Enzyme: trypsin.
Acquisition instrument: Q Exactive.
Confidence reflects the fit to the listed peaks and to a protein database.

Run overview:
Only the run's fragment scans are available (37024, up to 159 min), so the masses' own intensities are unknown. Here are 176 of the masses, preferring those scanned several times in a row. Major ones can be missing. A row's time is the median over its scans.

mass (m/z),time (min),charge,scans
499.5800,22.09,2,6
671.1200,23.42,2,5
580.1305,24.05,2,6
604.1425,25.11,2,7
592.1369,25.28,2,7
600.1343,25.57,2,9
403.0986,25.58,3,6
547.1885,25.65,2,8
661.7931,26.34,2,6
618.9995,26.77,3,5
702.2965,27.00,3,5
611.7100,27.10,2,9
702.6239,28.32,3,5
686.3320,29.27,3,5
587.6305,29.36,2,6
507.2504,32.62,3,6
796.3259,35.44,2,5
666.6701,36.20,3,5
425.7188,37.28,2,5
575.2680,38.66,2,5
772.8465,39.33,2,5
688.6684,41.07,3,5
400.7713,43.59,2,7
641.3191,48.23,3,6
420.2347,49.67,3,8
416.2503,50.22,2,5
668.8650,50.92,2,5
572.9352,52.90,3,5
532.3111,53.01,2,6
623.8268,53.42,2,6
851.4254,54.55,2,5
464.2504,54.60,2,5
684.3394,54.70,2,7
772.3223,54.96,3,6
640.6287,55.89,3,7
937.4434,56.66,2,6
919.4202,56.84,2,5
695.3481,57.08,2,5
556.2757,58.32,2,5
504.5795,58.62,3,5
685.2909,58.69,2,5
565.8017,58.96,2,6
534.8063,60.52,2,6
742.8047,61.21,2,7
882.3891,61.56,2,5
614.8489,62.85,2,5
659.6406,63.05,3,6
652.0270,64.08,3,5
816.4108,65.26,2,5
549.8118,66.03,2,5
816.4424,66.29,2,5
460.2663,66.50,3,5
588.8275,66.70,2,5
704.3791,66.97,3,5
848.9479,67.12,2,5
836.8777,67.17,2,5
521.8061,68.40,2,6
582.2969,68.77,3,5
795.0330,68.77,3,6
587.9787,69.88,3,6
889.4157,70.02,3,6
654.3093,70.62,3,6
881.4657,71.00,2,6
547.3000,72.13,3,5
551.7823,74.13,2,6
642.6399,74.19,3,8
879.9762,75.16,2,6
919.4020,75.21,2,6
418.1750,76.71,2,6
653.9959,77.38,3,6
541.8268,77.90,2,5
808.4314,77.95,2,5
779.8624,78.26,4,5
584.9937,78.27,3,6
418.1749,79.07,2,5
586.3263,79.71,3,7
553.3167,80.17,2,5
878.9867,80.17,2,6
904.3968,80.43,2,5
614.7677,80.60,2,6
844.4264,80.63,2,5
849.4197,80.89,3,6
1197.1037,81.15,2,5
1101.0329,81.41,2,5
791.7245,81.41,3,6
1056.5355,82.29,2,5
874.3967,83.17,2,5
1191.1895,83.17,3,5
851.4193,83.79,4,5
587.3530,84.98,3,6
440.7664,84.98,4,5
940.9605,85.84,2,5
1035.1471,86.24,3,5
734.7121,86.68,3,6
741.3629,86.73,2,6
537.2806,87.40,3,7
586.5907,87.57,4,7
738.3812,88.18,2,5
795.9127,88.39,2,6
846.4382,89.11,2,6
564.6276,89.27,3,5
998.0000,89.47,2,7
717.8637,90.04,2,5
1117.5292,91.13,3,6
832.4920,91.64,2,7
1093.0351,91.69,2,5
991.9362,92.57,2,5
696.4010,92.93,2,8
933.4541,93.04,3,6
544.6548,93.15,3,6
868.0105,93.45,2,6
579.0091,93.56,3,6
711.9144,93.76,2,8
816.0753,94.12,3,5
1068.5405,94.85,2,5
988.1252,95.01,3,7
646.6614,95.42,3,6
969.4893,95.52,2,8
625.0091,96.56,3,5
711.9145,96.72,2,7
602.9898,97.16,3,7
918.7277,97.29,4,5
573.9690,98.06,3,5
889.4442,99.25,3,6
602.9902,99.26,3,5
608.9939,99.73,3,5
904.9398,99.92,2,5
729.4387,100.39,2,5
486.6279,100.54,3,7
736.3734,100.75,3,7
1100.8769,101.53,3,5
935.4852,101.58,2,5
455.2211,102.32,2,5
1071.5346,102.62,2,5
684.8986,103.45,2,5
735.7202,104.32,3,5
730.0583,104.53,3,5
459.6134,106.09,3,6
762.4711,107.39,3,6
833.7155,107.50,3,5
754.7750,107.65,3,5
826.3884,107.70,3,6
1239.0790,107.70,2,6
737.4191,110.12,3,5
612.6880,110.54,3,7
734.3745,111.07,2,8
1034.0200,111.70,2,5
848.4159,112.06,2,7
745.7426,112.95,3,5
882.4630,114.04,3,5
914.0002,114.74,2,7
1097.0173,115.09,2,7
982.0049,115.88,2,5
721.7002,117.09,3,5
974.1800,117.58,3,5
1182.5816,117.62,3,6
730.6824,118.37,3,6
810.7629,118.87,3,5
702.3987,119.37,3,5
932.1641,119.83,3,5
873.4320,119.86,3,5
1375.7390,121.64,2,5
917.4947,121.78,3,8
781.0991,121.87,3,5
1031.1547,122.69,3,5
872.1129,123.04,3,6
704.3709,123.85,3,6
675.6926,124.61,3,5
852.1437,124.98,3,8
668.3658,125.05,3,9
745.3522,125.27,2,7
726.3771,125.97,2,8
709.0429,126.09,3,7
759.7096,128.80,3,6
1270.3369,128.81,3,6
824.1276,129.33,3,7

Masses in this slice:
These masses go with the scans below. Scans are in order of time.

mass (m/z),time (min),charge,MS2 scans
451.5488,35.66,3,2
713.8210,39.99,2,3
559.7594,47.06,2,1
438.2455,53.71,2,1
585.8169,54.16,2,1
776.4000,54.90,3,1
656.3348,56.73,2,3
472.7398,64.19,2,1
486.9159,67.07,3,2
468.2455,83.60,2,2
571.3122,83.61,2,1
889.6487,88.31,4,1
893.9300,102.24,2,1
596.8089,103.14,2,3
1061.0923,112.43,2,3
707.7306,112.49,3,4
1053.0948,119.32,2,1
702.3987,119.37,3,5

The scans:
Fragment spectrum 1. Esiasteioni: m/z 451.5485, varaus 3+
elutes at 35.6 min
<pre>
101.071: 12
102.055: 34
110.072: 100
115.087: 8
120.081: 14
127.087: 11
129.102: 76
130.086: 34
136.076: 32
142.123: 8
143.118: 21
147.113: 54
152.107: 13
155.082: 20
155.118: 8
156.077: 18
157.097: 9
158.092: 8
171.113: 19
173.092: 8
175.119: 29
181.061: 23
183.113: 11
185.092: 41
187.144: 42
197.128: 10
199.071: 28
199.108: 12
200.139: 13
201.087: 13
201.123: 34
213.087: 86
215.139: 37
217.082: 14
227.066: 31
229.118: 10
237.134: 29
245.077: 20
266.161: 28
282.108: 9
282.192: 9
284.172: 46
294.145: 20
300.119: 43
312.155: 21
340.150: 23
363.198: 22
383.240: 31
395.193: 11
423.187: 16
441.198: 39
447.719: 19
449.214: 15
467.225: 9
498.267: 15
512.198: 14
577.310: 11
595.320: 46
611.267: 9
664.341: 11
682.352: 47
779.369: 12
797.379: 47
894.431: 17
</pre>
Possible sequences:
1. EN(deam)LTPDSPDVHK [confident, 98%]
Explained peaks:
102.055,a1
110.072,Imm-H
129.102,y1-H2O
130.086,y1-NH3
147.113,y1
157.097,int. SP-CO
171.113,int. TP-CO
185.092,int. SP
187.144,int. LT-CO
197.128,int. LT-H2O
199.108,int. TP
201.123,int. N(deam)L-CO
213.087,int. PD
215.139,int. LT
217.082,a2
227.066,b2-H2O
229.118,int. N(deam)L
237.134,int. VH
245.077,b2
266.161,y2-H2O
282.108,int. PDS-H2O
284.172,y2
300.119,int. PDS
312.155,int. PDV
340.150,b3-H2O
383.240,y3
441.198,b4-H2O
447.719,y8 2+
449.214,int. PDVH
498.267,y4
512.198,int. PDSPD
577.310,y5-H2O
595.320,y5
611.267,int. PDSPDV
664.341,y6-H2O
682.352,y6
779.369,y7-H2O
797.379,y7
894.431,y8

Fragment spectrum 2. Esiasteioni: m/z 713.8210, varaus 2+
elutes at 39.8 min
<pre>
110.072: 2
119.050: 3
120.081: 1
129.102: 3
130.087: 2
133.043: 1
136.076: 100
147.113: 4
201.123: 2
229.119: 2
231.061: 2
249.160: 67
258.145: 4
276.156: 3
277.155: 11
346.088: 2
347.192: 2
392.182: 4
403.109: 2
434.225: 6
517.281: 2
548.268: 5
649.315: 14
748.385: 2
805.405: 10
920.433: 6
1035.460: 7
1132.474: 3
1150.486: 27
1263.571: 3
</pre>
Possible sequences:
1. YLDDDGVTNSAEK [confident, 99%]
Explained peaks:
129.102,y1-H2O
130.087,y1-NH3
136.076,Imm-Y
147.113,y1
201.123,int. VT
229.119,int. LD
231.061,int. DD
249.160,a2
258.145,y2-H2O
276.156,y2
277.155,b2
346.088,int. DDD
347.192,y3
392.182,b3
403.109,int. DDDG
434.225,y4
548.268,y5
649.315,y6
748.385,y7
805.405,y8
920.433,y9
1035.460,y10
1132.474,y11-H2O
1150.486,y11
1263.571,y12

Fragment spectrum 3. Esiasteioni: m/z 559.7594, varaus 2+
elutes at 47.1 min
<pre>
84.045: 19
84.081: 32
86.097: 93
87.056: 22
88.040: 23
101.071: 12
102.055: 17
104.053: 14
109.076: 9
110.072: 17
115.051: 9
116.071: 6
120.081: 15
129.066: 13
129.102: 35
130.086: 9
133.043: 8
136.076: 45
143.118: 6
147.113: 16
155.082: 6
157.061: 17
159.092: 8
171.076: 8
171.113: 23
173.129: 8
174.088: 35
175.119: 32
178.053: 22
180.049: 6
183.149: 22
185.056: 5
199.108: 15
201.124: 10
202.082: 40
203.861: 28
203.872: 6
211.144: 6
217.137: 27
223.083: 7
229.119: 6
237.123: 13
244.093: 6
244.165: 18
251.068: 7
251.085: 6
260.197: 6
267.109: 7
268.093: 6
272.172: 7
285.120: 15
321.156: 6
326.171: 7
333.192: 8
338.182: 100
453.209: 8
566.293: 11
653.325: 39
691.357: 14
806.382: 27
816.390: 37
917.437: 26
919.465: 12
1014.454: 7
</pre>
Possible sequences:
1. NSTYSLDYR [confident, 99%]
Explained peaks:
86.097,Imm-L/I
87.056,a1
88.040,Imm-D
136.076,Imm-Y
173.129,int. SL-CO
174.088,a2
175.119,y1
185.056,b2-NH3
201.124,int. SL
202.082,b2
229.119,int. LD
285.120,b3-H2O
321.156,y2-NH3
338.182,y2
453.209,y3
566.293,y4
653.325,y5
816.390,y6
917.437,y7

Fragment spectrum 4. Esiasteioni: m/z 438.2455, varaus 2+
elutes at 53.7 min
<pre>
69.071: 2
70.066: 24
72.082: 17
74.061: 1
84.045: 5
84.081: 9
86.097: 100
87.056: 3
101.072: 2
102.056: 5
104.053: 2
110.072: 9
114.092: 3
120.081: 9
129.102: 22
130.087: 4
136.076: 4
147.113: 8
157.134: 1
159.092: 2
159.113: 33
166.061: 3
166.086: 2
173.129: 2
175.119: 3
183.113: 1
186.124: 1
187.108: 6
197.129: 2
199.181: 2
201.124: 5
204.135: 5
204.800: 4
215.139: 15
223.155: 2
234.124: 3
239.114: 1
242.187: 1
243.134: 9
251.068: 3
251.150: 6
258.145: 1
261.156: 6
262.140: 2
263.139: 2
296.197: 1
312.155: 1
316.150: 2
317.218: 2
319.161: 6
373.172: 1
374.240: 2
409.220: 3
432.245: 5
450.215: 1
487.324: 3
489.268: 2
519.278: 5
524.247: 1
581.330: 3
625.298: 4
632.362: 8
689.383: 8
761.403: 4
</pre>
Possible sequences:
1. SVSDLLGGK [confident, 99%]
Explained peaks:
72.082,Imm-V
84.081,Imm-K-NH3
86.097,Imm-L/I
129.102,y1-H2O
130.087,y1-NH3
147.113,y1
159.113,a2
186.124,y2-H2O
187.108,b2
204.135,y2
261.156,y3
316.150,int. SDL
374.240,y4
487.324,y5
689.383,y7

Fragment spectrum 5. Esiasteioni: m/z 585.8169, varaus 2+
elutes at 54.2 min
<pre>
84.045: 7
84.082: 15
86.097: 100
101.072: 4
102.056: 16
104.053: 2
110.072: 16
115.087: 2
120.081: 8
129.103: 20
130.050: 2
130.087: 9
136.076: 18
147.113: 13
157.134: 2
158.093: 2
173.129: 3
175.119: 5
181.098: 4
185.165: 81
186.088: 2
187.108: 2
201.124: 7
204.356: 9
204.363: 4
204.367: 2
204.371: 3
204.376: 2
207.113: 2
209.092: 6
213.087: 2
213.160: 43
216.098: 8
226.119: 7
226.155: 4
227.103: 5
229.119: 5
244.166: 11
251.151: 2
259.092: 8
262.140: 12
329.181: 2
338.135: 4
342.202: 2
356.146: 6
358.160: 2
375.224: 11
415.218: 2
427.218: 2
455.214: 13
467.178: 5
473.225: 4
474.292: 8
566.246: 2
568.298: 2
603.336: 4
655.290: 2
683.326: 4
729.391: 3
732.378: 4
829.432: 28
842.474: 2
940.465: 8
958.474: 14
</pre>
Possible sequences:
1. IVEPEEVIDK [confident, 99%]
Explained peaks:
84.045,Imm-E-H2O
84.082,Imm-K-NH3
86.097,Imm-L/I
102.056,Imm-E
129.103,y1-H2O
130.087,y1-NH3
147.113,y1
185.165,a2
201.124,int. VE-CO
209.092,int. EP-H2O
213.160,b2
227.103,int. EP
229.119,int. VE
259.092,int. EE
262.140,y2
338.135,int. EPE-H2O
342.202,b3
356.146,int. EPE
358.160,int. EEV
375.224,y3
415.218,y7 2+
455.214,int. VEPE
474.292,y4
568.298,b5
603.336,y5
683.326,int. PEEVID
732.378,y6
829.432,y7
940.465,y8-H2O
958.474,y8

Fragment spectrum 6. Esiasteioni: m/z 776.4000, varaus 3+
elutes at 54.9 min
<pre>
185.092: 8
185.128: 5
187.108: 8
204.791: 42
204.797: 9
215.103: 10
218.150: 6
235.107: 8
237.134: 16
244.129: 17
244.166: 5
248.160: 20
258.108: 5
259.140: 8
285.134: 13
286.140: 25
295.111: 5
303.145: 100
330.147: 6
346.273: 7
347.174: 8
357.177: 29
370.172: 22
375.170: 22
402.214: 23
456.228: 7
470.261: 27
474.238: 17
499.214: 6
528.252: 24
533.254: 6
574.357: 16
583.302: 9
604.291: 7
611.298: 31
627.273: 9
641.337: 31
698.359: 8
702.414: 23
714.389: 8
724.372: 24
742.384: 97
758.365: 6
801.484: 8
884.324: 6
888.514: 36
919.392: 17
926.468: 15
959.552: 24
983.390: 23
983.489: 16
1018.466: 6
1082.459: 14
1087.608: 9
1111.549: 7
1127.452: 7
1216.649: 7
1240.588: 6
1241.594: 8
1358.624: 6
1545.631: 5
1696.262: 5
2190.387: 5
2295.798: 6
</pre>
Possible sequences:
1. RNQELTPSGQEQASVQNLVTK [probable, 90%]
Explained peaks:
248.160,y2
286.140,int. TPS
370.172,int. PSGQ
499.214,int. PSGQE
528.252,b4
574.357,y5
627.273,int. PSGQEQ
641.337,b5
702.414,y6
714.389,a6
724.372,b6-H2O
742.384,b6
801.484,y7
888.514,y8
926.468,b8
959.552,y9
983.489,b9
1087.608,y10
1111.549,b10
1216.649,y11
1240.588,b11
1241.594,b11 M+1

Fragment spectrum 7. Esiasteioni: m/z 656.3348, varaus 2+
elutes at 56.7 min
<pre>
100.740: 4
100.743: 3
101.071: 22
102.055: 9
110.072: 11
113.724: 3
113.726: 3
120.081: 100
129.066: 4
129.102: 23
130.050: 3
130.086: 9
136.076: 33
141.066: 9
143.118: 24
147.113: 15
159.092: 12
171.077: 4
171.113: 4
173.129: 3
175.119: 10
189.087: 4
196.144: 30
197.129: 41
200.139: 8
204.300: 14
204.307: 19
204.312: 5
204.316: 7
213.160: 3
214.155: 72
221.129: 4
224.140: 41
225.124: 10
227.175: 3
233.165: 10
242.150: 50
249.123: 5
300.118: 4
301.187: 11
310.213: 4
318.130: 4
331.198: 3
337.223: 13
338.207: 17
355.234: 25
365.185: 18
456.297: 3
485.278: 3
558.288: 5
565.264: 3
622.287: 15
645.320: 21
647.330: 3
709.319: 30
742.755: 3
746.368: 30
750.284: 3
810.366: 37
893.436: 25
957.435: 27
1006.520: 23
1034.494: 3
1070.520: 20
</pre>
Possible sequences:
1. QLLFTSGAEM(ox)AK [confident, 99%]
Explained peaks:
101.071,a1
102.055,Imm-E
120.081,Imm-F
129.066,int. GA
129.102,y1-H2O
130.086,y1-NH3
147.113,y1
171.077,int. TS-H2O
189.087,int. TS
200.139,y2-H2O
214.155,a2
221.129,int. FT-CO
224.140,b2-H2O
225.124,b2-NH3
227.175,int. LL
242.150,b2
249.123,int. FT
301.187,y3-CH4SO
337.223,b3-H2O
338.207,b3-NH3
355.234,b3
365.185,y3
485.278,b4-NH3
558.288,y6-CH4SO
565.264,y5
622.287,y6
645.320,y7-CH4SO
647.330,precursor-H2O 2+
709.319,y7
746.368,y8-CH4SO
810.366,y8
893.436,y9-CH4SO
957.435,y9
1006.520,y10-CH4SO
1070.520,y10

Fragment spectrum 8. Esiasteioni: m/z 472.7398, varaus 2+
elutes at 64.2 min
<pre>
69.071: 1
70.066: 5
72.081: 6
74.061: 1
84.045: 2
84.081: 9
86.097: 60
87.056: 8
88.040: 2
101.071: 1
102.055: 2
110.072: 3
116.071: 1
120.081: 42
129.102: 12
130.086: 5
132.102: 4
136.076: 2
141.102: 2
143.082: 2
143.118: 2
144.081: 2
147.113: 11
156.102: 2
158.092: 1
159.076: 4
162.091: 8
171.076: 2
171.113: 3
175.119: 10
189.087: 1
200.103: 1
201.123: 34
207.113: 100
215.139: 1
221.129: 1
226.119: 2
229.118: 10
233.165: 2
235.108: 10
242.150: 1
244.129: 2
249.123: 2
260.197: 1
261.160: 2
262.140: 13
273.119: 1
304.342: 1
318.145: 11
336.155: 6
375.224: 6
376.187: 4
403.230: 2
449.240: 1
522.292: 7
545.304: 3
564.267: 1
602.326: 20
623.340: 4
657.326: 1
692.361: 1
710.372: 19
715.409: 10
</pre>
Possible sequences:
1. SFSTFLDK [probable, 95%]
Explained peaks:
74.061,Imm-T
84.081,Imm-K-NH3
86.097,Imm-L/I
88.040,Imm-D
120.081,Imm-F
129.102,y1-H2O
130.086,y1-NH3
147.113,y1
171.076,int. ST-H2O
189.087,int. ST
201.123,int. LD-CO
207.113,a2
221.129,int. TF-CO
229.118,int. LD
233.165,int. FL-CO
235.108,b2
244.129,y2-H2O
249.123,int. TF
261.160,int. FL
262.140,y2
318.145,int. FST-H2O
336.155,int. FST
375.224,y3
376.187,int. FLD
449.240,int. STFL
522.292,y4
623.340,y5
692.361,y6-H2O
710.372,y6

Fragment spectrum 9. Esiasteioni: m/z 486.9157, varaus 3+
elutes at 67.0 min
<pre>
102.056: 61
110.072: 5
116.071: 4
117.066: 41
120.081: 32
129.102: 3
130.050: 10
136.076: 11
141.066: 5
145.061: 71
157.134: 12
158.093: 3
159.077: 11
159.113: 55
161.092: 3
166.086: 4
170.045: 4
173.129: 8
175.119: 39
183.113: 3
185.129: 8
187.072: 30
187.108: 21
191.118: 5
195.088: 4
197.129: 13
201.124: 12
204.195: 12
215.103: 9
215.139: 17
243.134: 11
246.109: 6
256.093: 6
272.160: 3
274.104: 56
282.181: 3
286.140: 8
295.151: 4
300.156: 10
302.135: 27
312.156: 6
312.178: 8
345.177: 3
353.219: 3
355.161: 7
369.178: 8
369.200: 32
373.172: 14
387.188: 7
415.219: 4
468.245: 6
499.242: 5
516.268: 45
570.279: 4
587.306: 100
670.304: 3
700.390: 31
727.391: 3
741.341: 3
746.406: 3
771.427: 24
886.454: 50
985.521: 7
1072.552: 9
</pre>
Possible sequences:
1. SGQ(deam)LSVDAIAFGHR [confident, 99%]
Explained peaks:
110.072,Imm-H
117.066,a2
120.081,Imm-F
145.061,b2
157.134,int. AI-CO
158.093,y1-NH3
159.077,int. GQ(deam)-CO
159.113,int. SV-CO
173.129,int. LS-CO
175.119,y1
183.113,int. LS-H2O
185.129,int. AI
187.072,int. GQ(deam)
187.108,int. SV
195.088,int. GH
201.124,int. LS
215.103,int. VD
215.139,int. Q(deam)L-CO
243.134,int. Q(deam)L
246.109,a3
256.093,b3-H2O
274.104,b3
286.140,int. VDA
295.151,y2-NH3
300.156,int. GQ(deam)L
302.135,int. SVD
312.178,y2
369.178,b4-H2O
369.200,y3
373.172,int. SVDA
387.188,b4
415.219,int. LSVD
499.242,y4-NH3
516.268,y4
570.279,y5-NH3
587.306,y5
670.304,b7-H2O
700.390,y6
741.341,b8-H2O
771.427,y7
886.454,y8
985.521,y9
1072.552,y10

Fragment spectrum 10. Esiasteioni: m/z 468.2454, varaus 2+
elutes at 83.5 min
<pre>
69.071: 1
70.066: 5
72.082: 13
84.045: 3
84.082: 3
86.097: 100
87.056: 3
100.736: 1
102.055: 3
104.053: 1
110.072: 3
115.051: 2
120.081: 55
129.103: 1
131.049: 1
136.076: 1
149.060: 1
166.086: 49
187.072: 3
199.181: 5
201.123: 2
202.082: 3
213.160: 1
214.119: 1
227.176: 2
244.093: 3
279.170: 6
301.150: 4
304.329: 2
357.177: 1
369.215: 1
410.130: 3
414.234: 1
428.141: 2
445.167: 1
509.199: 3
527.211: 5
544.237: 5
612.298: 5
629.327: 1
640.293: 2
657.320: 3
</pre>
Possible sequences:
1. GGESNVLIF [confident, 99%]
Explained peaks:
72.082,Imm-V
84.045,Imm-E-H2O
86.097,Imm-L/I
87.056,a2
102.055,Imm-E
115.051,b2
120.081,Imm-F
166.086,y1
187.072,int. GE
199.181,int. LI-CO
202.082,int. SN
213.160,int. VL
214.119,int. NV
227.176,int. LI
244.093,b3
279.170,y2
301.150,int. SNV
414.234,int. SNVL
428.141,b5-NH3
445.167,b5
527.211,b6-NH3
544.237,b6
629.327,a7
640.293,b7-NH3
657.320,b7

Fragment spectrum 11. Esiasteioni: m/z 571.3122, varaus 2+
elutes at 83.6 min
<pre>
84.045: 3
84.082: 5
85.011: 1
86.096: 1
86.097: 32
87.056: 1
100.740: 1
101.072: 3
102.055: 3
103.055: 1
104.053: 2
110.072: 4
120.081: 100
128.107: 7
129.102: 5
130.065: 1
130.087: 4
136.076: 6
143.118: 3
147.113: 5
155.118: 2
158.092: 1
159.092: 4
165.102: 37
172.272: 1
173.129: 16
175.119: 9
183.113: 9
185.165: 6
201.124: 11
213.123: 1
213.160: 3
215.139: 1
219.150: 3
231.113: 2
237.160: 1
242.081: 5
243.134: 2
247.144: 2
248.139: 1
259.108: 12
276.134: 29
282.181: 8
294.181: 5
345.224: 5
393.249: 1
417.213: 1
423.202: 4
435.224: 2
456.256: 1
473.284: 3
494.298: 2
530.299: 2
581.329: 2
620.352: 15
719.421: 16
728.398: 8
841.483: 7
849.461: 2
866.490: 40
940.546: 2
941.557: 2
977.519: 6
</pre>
Possible sequences:
1. FQFVFQGIR [confident, 99%]
Explained peaks:
84.045,Imm-Q-NH3
86.096,Imm-L/I
101.072,Imm-Q
120.081,Imm-F
158.092,y1-NH3
175.119,y1
219.150,int. FV-CO
247.144,int. FV
248.139,a2
259.108,b2-NH3
276.134,b2
345.224,y3
423.202,b3
456.256,y4-NH3
473.284,y4
620.352,y5
719.421,y6
849.461,y7-NH3
866.490,y7
977.519,y8-NH3

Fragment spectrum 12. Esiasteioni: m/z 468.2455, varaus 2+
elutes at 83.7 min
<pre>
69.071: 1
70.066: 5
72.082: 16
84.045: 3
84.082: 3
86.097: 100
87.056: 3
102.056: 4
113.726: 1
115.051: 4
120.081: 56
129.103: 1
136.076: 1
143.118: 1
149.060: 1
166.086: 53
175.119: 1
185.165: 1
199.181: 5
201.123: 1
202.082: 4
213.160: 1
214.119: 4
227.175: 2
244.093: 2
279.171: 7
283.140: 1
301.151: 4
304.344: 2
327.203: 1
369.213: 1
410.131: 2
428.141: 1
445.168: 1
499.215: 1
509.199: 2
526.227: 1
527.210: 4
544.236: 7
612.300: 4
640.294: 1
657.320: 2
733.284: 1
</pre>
Same precursor as scan 10 and at about the same time. Recurring here: that scan's b2, b3, b5, b6, b7, y1 and y2.
Possible sequences:
1. GGESNVLIF [confident, 99%]
Explained peaks:
72.082,Imm-V
84.045,Imm-E-H2O
86.097,Imm-L/I
87.056,a2
102.056,Imm-E
115.051,b2
120.081,Imm-F
166.086,y1
185.165,int. VL-CO
199.181,int. LI-CO
202.082,int. SN
213.160,int. VL
214.119,int. NV
227.175,int. LI
244.093,b3
279.171,y2
283.140,int. SNV-H2O
301.151,int. SNV
327.203,int. NVL
428.141,b5-NH3
445.168,b5
526.227,b6-H2O
527.210,b6-NH3
544.236,b6
640.294,b7-NH3
657.320,b7

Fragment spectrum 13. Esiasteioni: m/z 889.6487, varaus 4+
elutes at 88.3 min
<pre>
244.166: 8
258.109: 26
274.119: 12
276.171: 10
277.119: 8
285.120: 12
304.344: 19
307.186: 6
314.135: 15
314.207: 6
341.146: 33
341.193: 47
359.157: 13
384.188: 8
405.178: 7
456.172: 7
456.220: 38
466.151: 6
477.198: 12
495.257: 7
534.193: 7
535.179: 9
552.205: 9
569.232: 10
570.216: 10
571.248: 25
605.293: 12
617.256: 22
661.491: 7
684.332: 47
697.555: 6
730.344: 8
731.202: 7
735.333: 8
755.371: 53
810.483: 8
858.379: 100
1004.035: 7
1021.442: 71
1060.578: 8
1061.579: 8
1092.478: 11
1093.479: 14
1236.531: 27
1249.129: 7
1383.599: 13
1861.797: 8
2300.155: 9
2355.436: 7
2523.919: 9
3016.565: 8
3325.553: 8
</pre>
Possible sequences:
1. STSTNNPDQFELSFKPSEYFGSAYCAIDDGHK [probable, 90%]
Explained peaks:
258.109,b3-H2O
276.171,int. FK
277.119,y5-H2O 2+
314.135,int. PSE
341.146,int. PDQ
341.193,y3
359.157,b4-H2O
405.178,int. QFE
456.220,y4
477.198,int. PSEY
571.248,y5
617.256,int. PDQFE
684.332,y6
730.344,int. PDQFEL
755.371,y7
858.379,y8
1021.442,y9
1236.531,y12
1383.599,y13

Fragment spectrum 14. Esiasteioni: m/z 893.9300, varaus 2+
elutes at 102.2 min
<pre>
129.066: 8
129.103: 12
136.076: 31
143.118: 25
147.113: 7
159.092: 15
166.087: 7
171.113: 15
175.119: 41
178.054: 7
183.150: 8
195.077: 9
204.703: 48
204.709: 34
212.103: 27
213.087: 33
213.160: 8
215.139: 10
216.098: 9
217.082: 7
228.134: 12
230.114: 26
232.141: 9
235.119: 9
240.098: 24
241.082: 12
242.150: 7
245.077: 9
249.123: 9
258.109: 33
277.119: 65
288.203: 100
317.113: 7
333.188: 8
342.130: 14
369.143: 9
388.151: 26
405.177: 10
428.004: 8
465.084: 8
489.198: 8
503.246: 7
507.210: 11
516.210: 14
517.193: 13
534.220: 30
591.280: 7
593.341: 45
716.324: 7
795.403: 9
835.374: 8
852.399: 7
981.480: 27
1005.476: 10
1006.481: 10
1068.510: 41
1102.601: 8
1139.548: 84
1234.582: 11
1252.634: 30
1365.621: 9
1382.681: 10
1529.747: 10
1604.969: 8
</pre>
Possible sequences:
1. QEFEIASWSDIFTGR picked at isotope +1 [confident, 99%]
Explained peaks:
159.092,Imm-W
175.119,y1
230.114,a2
232.141,y2
240.098,b2-H2O
241.082,b2-NH3
249.123,int. FT
258.109,b2
277.119,int. EF
333.188,y3
388.151,b3-NH3
405.177,b3
516.210,b4-H2O
517.193,b4-NH3
534.220,b4
593.341,y5
795.403,y7
981.480,y8
1068.510,y9
1139.548,y10
1252.634,y11

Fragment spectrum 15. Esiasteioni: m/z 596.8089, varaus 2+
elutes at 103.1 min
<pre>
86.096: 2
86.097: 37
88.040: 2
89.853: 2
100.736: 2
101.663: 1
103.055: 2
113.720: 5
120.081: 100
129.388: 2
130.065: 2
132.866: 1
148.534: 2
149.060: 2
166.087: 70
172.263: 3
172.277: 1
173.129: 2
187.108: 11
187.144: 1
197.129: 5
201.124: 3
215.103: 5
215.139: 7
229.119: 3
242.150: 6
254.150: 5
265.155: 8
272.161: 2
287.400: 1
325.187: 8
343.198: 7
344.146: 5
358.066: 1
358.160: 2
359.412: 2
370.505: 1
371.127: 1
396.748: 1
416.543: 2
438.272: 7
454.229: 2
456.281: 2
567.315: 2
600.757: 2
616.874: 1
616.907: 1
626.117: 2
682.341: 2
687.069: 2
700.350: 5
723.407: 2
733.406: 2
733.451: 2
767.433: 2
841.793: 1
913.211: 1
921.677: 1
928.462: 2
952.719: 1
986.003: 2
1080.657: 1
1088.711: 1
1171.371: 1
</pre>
Possible sequences:
1. AGLTLEDIDVF [confident, 99%]
Explained peaks:
86.096,Imm-L/I
88.040,Imm-D
120.081,Imm-F
166.087,y1
187.108,int. DV-CO
187.144,int. LT-CO
197.129,int. LT-H2O
201.124,int. DI-CO
215.103,int. DV
215.139,int. LT
229.119,int. DI
242.150,b3
254.150,int. GLT-H2O
265.155,y2
272.161,int. GLT
325.187,b4-H2O
343.198,b4
344.146,int. DID
358.160,int. LED
438.272,b5-H2O
456.281,b5
567.315,b6-H2O
682.341,b7-H2O
700.350,b7
928.462,b9

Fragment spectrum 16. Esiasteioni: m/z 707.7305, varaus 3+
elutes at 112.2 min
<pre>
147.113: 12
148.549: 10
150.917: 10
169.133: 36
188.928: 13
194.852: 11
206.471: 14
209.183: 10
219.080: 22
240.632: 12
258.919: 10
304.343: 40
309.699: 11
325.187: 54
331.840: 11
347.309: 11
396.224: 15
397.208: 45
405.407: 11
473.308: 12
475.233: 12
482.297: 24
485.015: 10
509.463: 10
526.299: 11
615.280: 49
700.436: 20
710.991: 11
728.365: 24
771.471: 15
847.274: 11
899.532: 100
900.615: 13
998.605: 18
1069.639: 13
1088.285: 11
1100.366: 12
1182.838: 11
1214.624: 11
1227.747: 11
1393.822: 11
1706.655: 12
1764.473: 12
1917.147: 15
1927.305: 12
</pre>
Possible sequences:
1. AM(ox)PDLALPVQAVGAAVQNLVK [confident, 99%]
Explained peaks:
147.113,y1
219.080,b2
325.187,int. PVQ
396.224,int. PVQA
397.208,int. PDLA
473.308,y4
615.280,b6
700.436,y6
728.365,b7
771.471,y7
899.532,y9
998.605,y10
1069.639,y11
1393.822,y14

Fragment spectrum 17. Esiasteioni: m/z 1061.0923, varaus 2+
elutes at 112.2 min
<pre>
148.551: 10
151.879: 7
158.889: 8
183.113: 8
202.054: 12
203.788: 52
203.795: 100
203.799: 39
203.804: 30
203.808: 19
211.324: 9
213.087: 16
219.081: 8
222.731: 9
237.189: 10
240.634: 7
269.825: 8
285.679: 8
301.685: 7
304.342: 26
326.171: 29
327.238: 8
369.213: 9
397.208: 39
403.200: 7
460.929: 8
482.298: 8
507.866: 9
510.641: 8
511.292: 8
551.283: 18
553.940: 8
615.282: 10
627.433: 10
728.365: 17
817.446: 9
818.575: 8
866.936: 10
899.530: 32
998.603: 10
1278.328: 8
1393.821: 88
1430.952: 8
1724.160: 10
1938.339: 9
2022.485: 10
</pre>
The same neutral mass as scan 16, at another charge and at about the same time. Shared peaks include that scan's b2, b6, b7, y9, y10 and y14.
Possible sequences:
1. AM(ox)PDLALPVQAVGAAVQNLVK [probable, 90%]
Explained peaks:
219.081,b2
326.171,int. PDL
397.208,int. PDLA
551.283,b6-CH4SO
615.282,b6
728.365,b7
899.530,y9
998.603,y10
1393.821,y14

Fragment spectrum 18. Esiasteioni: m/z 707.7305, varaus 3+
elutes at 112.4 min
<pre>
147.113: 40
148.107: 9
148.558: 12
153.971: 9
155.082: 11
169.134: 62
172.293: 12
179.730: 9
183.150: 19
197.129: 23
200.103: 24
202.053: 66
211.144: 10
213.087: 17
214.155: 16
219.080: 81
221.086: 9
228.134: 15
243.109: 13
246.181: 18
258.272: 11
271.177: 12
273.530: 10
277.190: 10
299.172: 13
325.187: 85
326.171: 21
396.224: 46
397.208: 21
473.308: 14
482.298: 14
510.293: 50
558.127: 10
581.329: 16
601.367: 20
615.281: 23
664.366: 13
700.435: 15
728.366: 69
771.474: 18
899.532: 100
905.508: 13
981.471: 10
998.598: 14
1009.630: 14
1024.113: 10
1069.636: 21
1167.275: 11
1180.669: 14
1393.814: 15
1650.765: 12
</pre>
Same precursor as scan 16 and at about the same time. Recurring here: that scan's y1, y4, y6, y7, y9, y10, y11 and y14.
Possible sequences:
1. AM(ox)PDLALPVQAVGAAVQNLVK [confident, 99%]
Explained peaks:
147.113,y1
155.082,b2-CH4SO
200.103,int. GAA
219.080,b2
228.134,int. AVG
246.181,y2
299.172,int. VQA
325.187,int. PVQ
326.171,int. PDL
396.224,int. PVQA
397.208,int. PDLA
473.308,y4
510.293,int. PDLAL
601.367,y5
615.281,b6
664.366,b7-CH4SO
700.435,y6
728.366,b7
771.474,y7
899.532,y9
998.598,y10
1069.636,y11
1180.669,y12-NH3
1393.814,y14

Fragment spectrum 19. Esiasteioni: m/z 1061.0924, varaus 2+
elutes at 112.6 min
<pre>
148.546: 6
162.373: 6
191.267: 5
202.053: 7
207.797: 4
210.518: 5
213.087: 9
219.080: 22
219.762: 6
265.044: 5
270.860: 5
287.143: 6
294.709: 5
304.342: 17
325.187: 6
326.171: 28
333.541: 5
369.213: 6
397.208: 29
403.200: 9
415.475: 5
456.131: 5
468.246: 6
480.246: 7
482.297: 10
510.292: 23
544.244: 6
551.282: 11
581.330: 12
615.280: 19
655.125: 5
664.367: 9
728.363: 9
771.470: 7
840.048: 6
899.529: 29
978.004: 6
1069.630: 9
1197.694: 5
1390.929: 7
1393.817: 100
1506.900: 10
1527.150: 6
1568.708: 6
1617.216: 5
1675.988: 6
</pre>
The same precursor as scan 17 and at about the same time. Shared peaks include that scan's b2, b6, b7, y9 and y14.
Possible sequences:
1. AM(ox)PDLALPVQAVGAAVQNLVK [probable, 90%]
Explained peaks:
213.087,int. PD
219.080,b2
325.187,int. PVQ
326.171,int. PDL
397.208,int. PDLA
480.246,b5-CH4SO
510.292,int. PDLAL
544.244,b5
551.282,b6-CH4SO
615.280,b6
664.367,b7-CH4SO
728.363,b7
771.470,y7
899.529,y9
1069.630,y11
1197.694,y12
1393.817,y14
1506.900,y15

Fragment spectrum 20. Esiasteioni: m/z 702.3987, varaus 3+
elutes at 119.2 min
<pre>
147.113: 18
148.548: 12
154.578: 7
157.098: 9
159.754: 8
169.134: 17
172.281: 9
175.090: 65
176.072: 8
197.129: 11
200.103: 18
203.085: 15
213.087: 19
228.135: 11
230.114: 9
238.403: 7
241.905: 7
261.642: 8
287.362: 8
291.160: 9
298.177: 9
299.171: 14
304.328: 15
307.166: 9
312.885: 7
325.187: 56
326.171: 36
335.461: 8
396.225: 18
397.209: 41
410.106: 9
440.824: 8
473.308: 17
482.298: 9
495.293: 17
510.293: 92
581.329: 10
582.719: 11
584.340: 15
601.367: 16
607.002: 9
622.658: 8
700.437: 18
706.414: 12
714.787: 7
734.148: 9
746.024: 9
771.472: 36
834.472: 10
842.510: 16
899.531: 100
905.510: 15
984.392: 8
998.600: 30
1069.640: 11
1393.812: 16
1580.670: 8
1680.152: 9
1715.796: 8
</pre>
Against scan 16, this peptide measures about 16.00 Da lighter. Shared peaks include that scan's y1, y4, y6, y7, y9, y10, y11 and y14. Moved by the same mass: scan 16's b2 to 203.085.
Possible sequences:
1. AMPDLALPVQAVGAAVQNLVK [confident, 99%]
Explained peaks:
147.113,y1
175.090,a2
200.103,int. GAA
203.085,b2
228.135,int. AVG
299.171,int. VQA
325.187,int. PVQ
326.171,int. PDL
396.225,int. PVQA
397.209,int. PDLA
473.308,y4
495.293,int. PVQAV
510.293,int. PDLAL
584.340,y5-NH3
601.367,y5
700.437,y6
771.472,y7
842.510,y8
899.531,y9
998.600,y10
1069.640,y11
1393.812,y14

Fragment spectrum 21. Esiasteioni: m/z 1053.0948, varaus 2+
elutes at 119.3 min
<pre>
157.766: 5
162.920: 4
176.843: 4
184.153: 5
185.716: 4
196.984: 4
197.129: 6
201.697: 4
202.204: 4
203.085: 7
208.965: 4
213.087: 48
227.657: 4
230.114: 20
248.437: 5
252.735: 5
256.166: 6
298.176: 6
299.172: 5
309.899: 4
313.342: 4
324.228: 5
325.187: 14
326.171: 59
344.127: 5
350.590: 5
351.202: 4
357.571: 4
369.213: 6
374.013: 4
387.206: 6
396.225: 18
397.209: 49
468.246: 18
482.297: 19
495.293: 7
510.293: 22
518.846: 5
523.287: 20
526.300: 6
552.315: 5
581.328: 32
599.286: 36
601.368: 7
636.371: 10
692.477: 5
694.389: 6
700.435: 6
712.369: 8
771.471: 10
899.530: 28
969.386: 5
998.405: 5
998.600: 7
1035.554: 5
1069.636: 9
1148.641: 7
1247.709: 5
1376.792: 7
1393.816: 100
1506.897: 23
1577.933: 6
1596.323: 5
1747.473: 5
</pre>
Same neutral mass as scan 20, in a different charge state and at about the same time. Shared peaks include that scan's b2, y5, y6, y7, y9, y10, y11 and y14.
Possible sequences:
1. AMPDLALPVQAVGAAVQNLVK [confident, 99%]
Explained peaks:
203.085,b2
299.172,int. VQA
325.187,int. PVQ
326.171,int. PDL
344.127,int. MPD
396.225,int. PVQA
397.209,int. PDLA
495.293,int. PVQAV
510.293,int. PDLAL
552.315,int. PVQAVG
599.286,b6
601.368,y5
700.435,y6
712.369,b7
771.471,y7
899.530,y9
998.600,y10
1069.636,y11
1376.792,y14-NH3
1393.816,y14
1506.897,y15
1577.933,y16

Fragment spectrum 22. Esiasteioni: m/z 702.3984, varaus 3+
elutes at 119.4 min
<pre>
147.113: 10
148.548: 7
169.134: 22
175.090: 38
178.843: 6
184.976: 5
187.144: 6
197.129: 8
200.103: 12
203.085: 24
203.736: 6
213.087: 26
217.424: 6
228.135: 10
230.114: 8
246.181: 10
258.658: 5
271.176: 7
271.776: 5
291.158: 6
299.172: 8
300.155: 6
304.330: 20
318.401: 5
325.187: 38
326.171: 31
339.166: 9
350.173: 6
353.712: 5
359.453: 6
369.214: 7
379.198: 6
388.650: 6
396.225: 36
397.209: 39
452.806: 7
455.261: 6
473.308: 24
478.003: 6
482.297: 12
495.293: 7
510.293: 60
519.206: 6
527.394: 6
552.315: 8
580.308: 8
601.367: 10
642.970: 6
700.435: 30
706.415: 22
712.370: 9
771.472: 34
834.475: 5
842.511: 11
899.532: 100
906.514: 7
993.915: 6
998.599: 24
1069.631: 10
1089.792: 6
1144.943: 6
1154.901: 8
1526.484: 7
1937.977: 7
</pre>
Same precursor as scan 20 and at about the same time. Recurring here: that scan's y4, y5, y6, y7, y8, y9, y10 and y11.
Possible sequences:
1. AMPDLALPVQAVGAAVQNLVK [confident, 99%]
Explained peaks:
147.113,y1
175.090,a2
200.103,int. GAA
203.085,b2
228.135,int. AVG
246.181,y2
299.172,int. VQA
300.155,int. DLA
325.187,int. PVQ
326.171,int. PDL
396.225,int. PVQA
397.209,int. PDLA
455.261,int. VQNL
473.308,y4
495.293,int. PVQAV
510.293,int. PDLAL
552.315,int. PVQAVG
601.367,y5
700.435,y6
712.370,b7
771.472,y7
842.511,y8
899.532,y9
998.599,y10
1069.631,y11

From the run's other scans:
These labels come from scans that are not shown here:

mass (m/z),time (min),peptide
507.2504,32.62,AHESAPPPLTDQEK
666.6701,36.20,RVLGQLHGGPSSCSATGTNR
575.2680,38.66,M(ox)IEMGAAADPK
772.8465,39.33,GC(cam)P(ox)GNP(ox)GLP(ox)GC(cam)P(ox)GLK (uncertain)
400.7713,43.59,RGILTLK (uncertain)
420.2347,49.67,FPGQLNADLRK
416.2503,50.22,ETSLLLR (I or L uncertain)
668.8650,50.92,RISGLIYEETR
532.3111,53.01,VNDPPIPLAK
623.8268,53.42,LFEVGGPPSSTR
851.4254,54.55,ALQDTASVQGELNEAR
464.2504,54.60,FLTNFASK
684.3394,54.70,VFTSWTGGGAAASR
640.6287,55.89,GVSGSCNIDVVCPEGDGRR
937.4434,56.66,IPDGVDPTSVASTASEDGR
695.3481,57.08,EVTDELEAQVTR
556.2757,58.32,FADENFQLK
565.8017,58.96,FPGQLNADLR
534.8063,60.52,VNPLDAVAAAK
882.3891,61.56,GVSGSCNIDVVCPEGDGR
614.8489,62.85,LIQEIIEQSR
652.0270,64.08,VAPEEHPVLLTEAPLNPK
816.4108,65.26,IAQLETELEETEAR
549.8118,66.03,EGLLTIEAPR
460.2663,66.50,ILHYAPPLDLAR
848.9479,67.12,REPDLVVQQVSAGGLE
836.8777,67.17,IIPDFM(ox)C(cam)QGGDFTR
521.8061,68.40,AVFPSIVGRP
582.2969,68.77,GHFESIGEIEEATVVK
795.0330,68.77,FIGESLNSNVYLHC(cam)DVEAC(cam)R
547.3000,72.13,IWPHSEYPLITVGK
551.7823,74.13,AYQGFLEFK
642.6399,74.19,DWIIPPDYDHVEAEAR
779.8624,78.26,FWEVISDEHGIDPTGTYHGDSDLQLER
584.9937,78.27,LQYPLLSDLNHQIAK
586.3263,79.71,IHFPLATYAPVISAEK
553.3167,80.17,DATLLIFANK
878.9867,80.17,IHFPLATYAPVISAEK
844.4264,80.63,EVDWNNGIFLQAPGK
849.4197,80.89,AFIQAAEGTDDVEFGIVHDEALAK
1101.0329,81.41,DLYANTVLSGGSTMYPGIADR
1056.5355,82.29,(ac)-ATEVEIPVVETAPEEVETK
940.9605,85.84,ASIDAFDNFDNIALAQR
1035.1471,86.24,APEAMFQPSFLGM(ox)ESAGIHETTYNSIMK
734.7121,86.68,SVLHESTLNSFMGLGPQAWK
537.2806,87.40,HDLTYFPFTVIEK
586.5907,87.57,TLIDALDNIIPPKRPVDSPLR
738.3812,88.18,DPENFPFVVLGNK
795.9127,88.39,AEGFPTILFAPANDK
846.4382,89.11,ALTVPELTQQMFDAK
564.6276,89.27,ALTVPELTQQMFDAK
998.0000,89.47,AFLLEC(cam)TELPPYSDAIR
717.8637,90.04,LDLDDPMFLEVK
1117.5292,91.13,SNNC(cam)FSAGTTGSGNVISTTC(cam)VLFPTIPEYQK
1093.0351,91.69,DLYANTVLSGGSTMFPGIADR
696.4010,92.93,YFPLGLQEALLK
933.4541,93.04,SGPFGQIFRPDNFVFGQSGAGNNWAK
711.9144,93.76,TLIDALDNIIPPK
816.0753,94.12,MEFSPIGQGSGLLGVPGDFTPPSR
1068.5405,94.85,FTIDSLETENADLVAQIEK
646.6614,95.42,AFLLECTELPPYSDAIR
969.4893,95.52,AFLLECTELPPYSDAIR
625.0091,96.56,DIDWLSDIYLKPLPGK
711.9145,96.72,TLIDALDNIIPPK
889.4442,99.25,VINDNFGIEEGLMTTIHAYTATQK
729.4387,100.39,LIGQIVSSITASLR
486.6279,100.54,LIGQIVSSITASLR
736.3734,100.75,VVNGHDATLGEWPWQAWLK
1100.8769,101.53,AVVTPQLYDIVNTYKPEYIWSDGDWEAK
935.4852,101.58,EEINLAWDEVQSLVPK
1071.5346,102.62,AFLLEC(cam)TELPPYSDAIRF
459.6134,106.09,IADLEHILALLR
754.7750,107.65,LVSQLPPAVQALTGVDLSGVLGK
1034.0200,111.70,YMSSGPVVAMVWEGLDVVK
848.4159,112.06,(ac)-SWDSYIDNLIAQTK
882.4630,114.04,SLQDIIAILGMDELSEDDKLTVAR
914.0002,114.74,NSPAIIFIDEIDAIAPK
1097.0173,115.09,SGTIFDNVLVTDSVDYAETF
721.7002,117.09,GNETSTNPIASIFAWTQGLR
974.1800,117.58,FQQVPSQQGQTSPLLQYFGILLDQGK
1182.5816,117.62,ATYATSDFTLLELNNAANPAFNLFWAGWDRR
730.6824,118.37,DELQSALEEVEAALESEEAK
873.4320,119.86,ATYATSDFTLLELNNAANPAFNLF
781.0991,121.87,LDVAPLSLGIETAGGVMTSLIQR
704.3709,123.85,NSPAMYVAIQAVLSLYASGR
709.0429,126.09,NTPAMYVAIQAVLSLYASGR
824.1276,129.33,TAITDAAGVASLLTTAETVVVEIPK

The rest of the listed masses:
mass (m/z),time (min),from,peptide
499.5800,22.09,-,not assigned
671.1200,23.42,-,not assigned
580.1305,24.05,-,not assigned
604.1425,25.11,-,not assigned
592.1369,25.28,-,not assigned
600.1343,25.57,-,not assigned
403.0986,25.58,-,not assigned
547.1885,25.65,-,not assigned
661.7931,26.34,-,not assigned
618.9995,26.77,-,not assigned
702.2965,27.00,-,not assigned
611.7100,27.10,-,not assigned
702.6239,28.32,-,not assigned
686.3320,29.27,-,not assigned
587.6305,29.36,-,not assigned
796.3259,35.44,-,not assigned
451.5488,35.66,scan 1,EN(deam)LTPDSPDVHK
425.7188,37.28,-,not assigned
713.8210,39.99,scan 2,YLDDDGVTNSAEK
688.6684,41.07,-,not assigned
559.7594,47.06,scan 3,NSTYSLDYR
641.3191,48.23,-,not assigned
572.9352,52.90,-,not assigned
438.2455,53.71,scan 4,SVSDLLGGK
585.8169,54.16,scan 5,IVEPEEVIDK
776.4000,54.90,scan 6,RNQELTPSGQEQASVQNLVTK
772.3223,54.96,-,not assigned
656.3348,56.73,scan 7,QLLFTSGAEM(ox)AK
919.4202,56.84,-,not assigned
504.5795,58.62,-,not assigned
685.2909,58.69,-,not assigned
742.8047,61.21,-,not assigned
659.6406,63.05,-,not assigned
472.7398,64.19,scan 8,SFSTFLDK
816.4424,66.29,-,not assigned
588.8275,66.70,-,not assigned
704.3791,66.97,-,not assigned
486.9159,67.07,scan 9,SGQ(deam)LSVDAIAFGHR
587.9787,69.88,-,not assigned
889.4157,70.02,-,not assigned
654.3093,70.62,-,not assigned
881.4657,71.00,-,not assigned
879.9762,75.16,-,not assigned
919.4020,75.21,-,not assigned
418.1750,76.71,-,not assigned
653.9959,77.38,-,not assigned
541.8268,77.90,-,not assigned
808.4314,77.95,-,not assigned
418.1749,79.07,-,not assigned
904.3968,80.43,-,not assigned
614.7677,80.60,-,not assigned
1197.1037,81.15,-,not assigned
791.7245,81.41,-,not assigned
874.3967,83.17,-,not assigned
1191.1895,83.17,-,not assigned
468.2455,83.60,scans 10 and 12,GGESNVLIF
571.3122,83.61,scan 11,FQFVFQGIR
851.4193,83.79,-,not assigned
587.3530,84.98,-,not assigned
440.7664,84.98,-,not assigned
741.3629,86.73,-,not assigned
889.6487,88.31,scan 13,STSTNNPDQFELSFKPSEYFGSAYCAIDDGHK
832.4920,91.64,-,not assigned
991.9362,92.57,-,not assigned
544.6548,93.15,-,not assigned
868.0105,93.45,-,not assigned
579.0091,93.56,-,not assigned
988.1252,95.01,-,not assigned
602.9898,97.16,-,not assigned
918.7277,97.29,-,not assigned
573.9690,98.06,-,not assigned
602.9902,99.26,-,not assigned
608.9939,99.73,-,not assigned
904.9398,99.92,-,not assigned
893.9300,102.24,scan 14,QEFEIASWSDIFTGR picked at isotope +1
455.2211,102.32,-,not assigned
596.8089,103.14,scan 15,AGLTLEDIDVF
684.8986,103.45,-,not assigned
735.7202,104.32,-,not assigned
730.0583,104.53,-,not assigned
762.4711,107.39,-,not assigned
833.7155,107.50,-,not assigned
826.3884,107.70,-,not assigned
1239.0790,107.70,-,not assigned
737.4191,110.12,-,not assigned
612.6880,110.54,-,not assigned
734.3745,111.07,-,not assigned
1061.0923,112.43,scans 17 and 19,AM(ox)PDLALPVQAVGAAVQNLVK
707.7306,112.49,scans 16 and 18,AM(ox)PDLALPVQAVGAAVQNLVK
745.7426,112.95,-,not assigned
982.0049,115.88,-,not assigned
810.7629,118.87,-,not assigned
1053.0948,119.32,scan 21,AMPDLALPVQAVGAAVQNLVK
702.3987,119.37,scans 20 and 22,AMPDLALPVQAVGAAVQNLVK
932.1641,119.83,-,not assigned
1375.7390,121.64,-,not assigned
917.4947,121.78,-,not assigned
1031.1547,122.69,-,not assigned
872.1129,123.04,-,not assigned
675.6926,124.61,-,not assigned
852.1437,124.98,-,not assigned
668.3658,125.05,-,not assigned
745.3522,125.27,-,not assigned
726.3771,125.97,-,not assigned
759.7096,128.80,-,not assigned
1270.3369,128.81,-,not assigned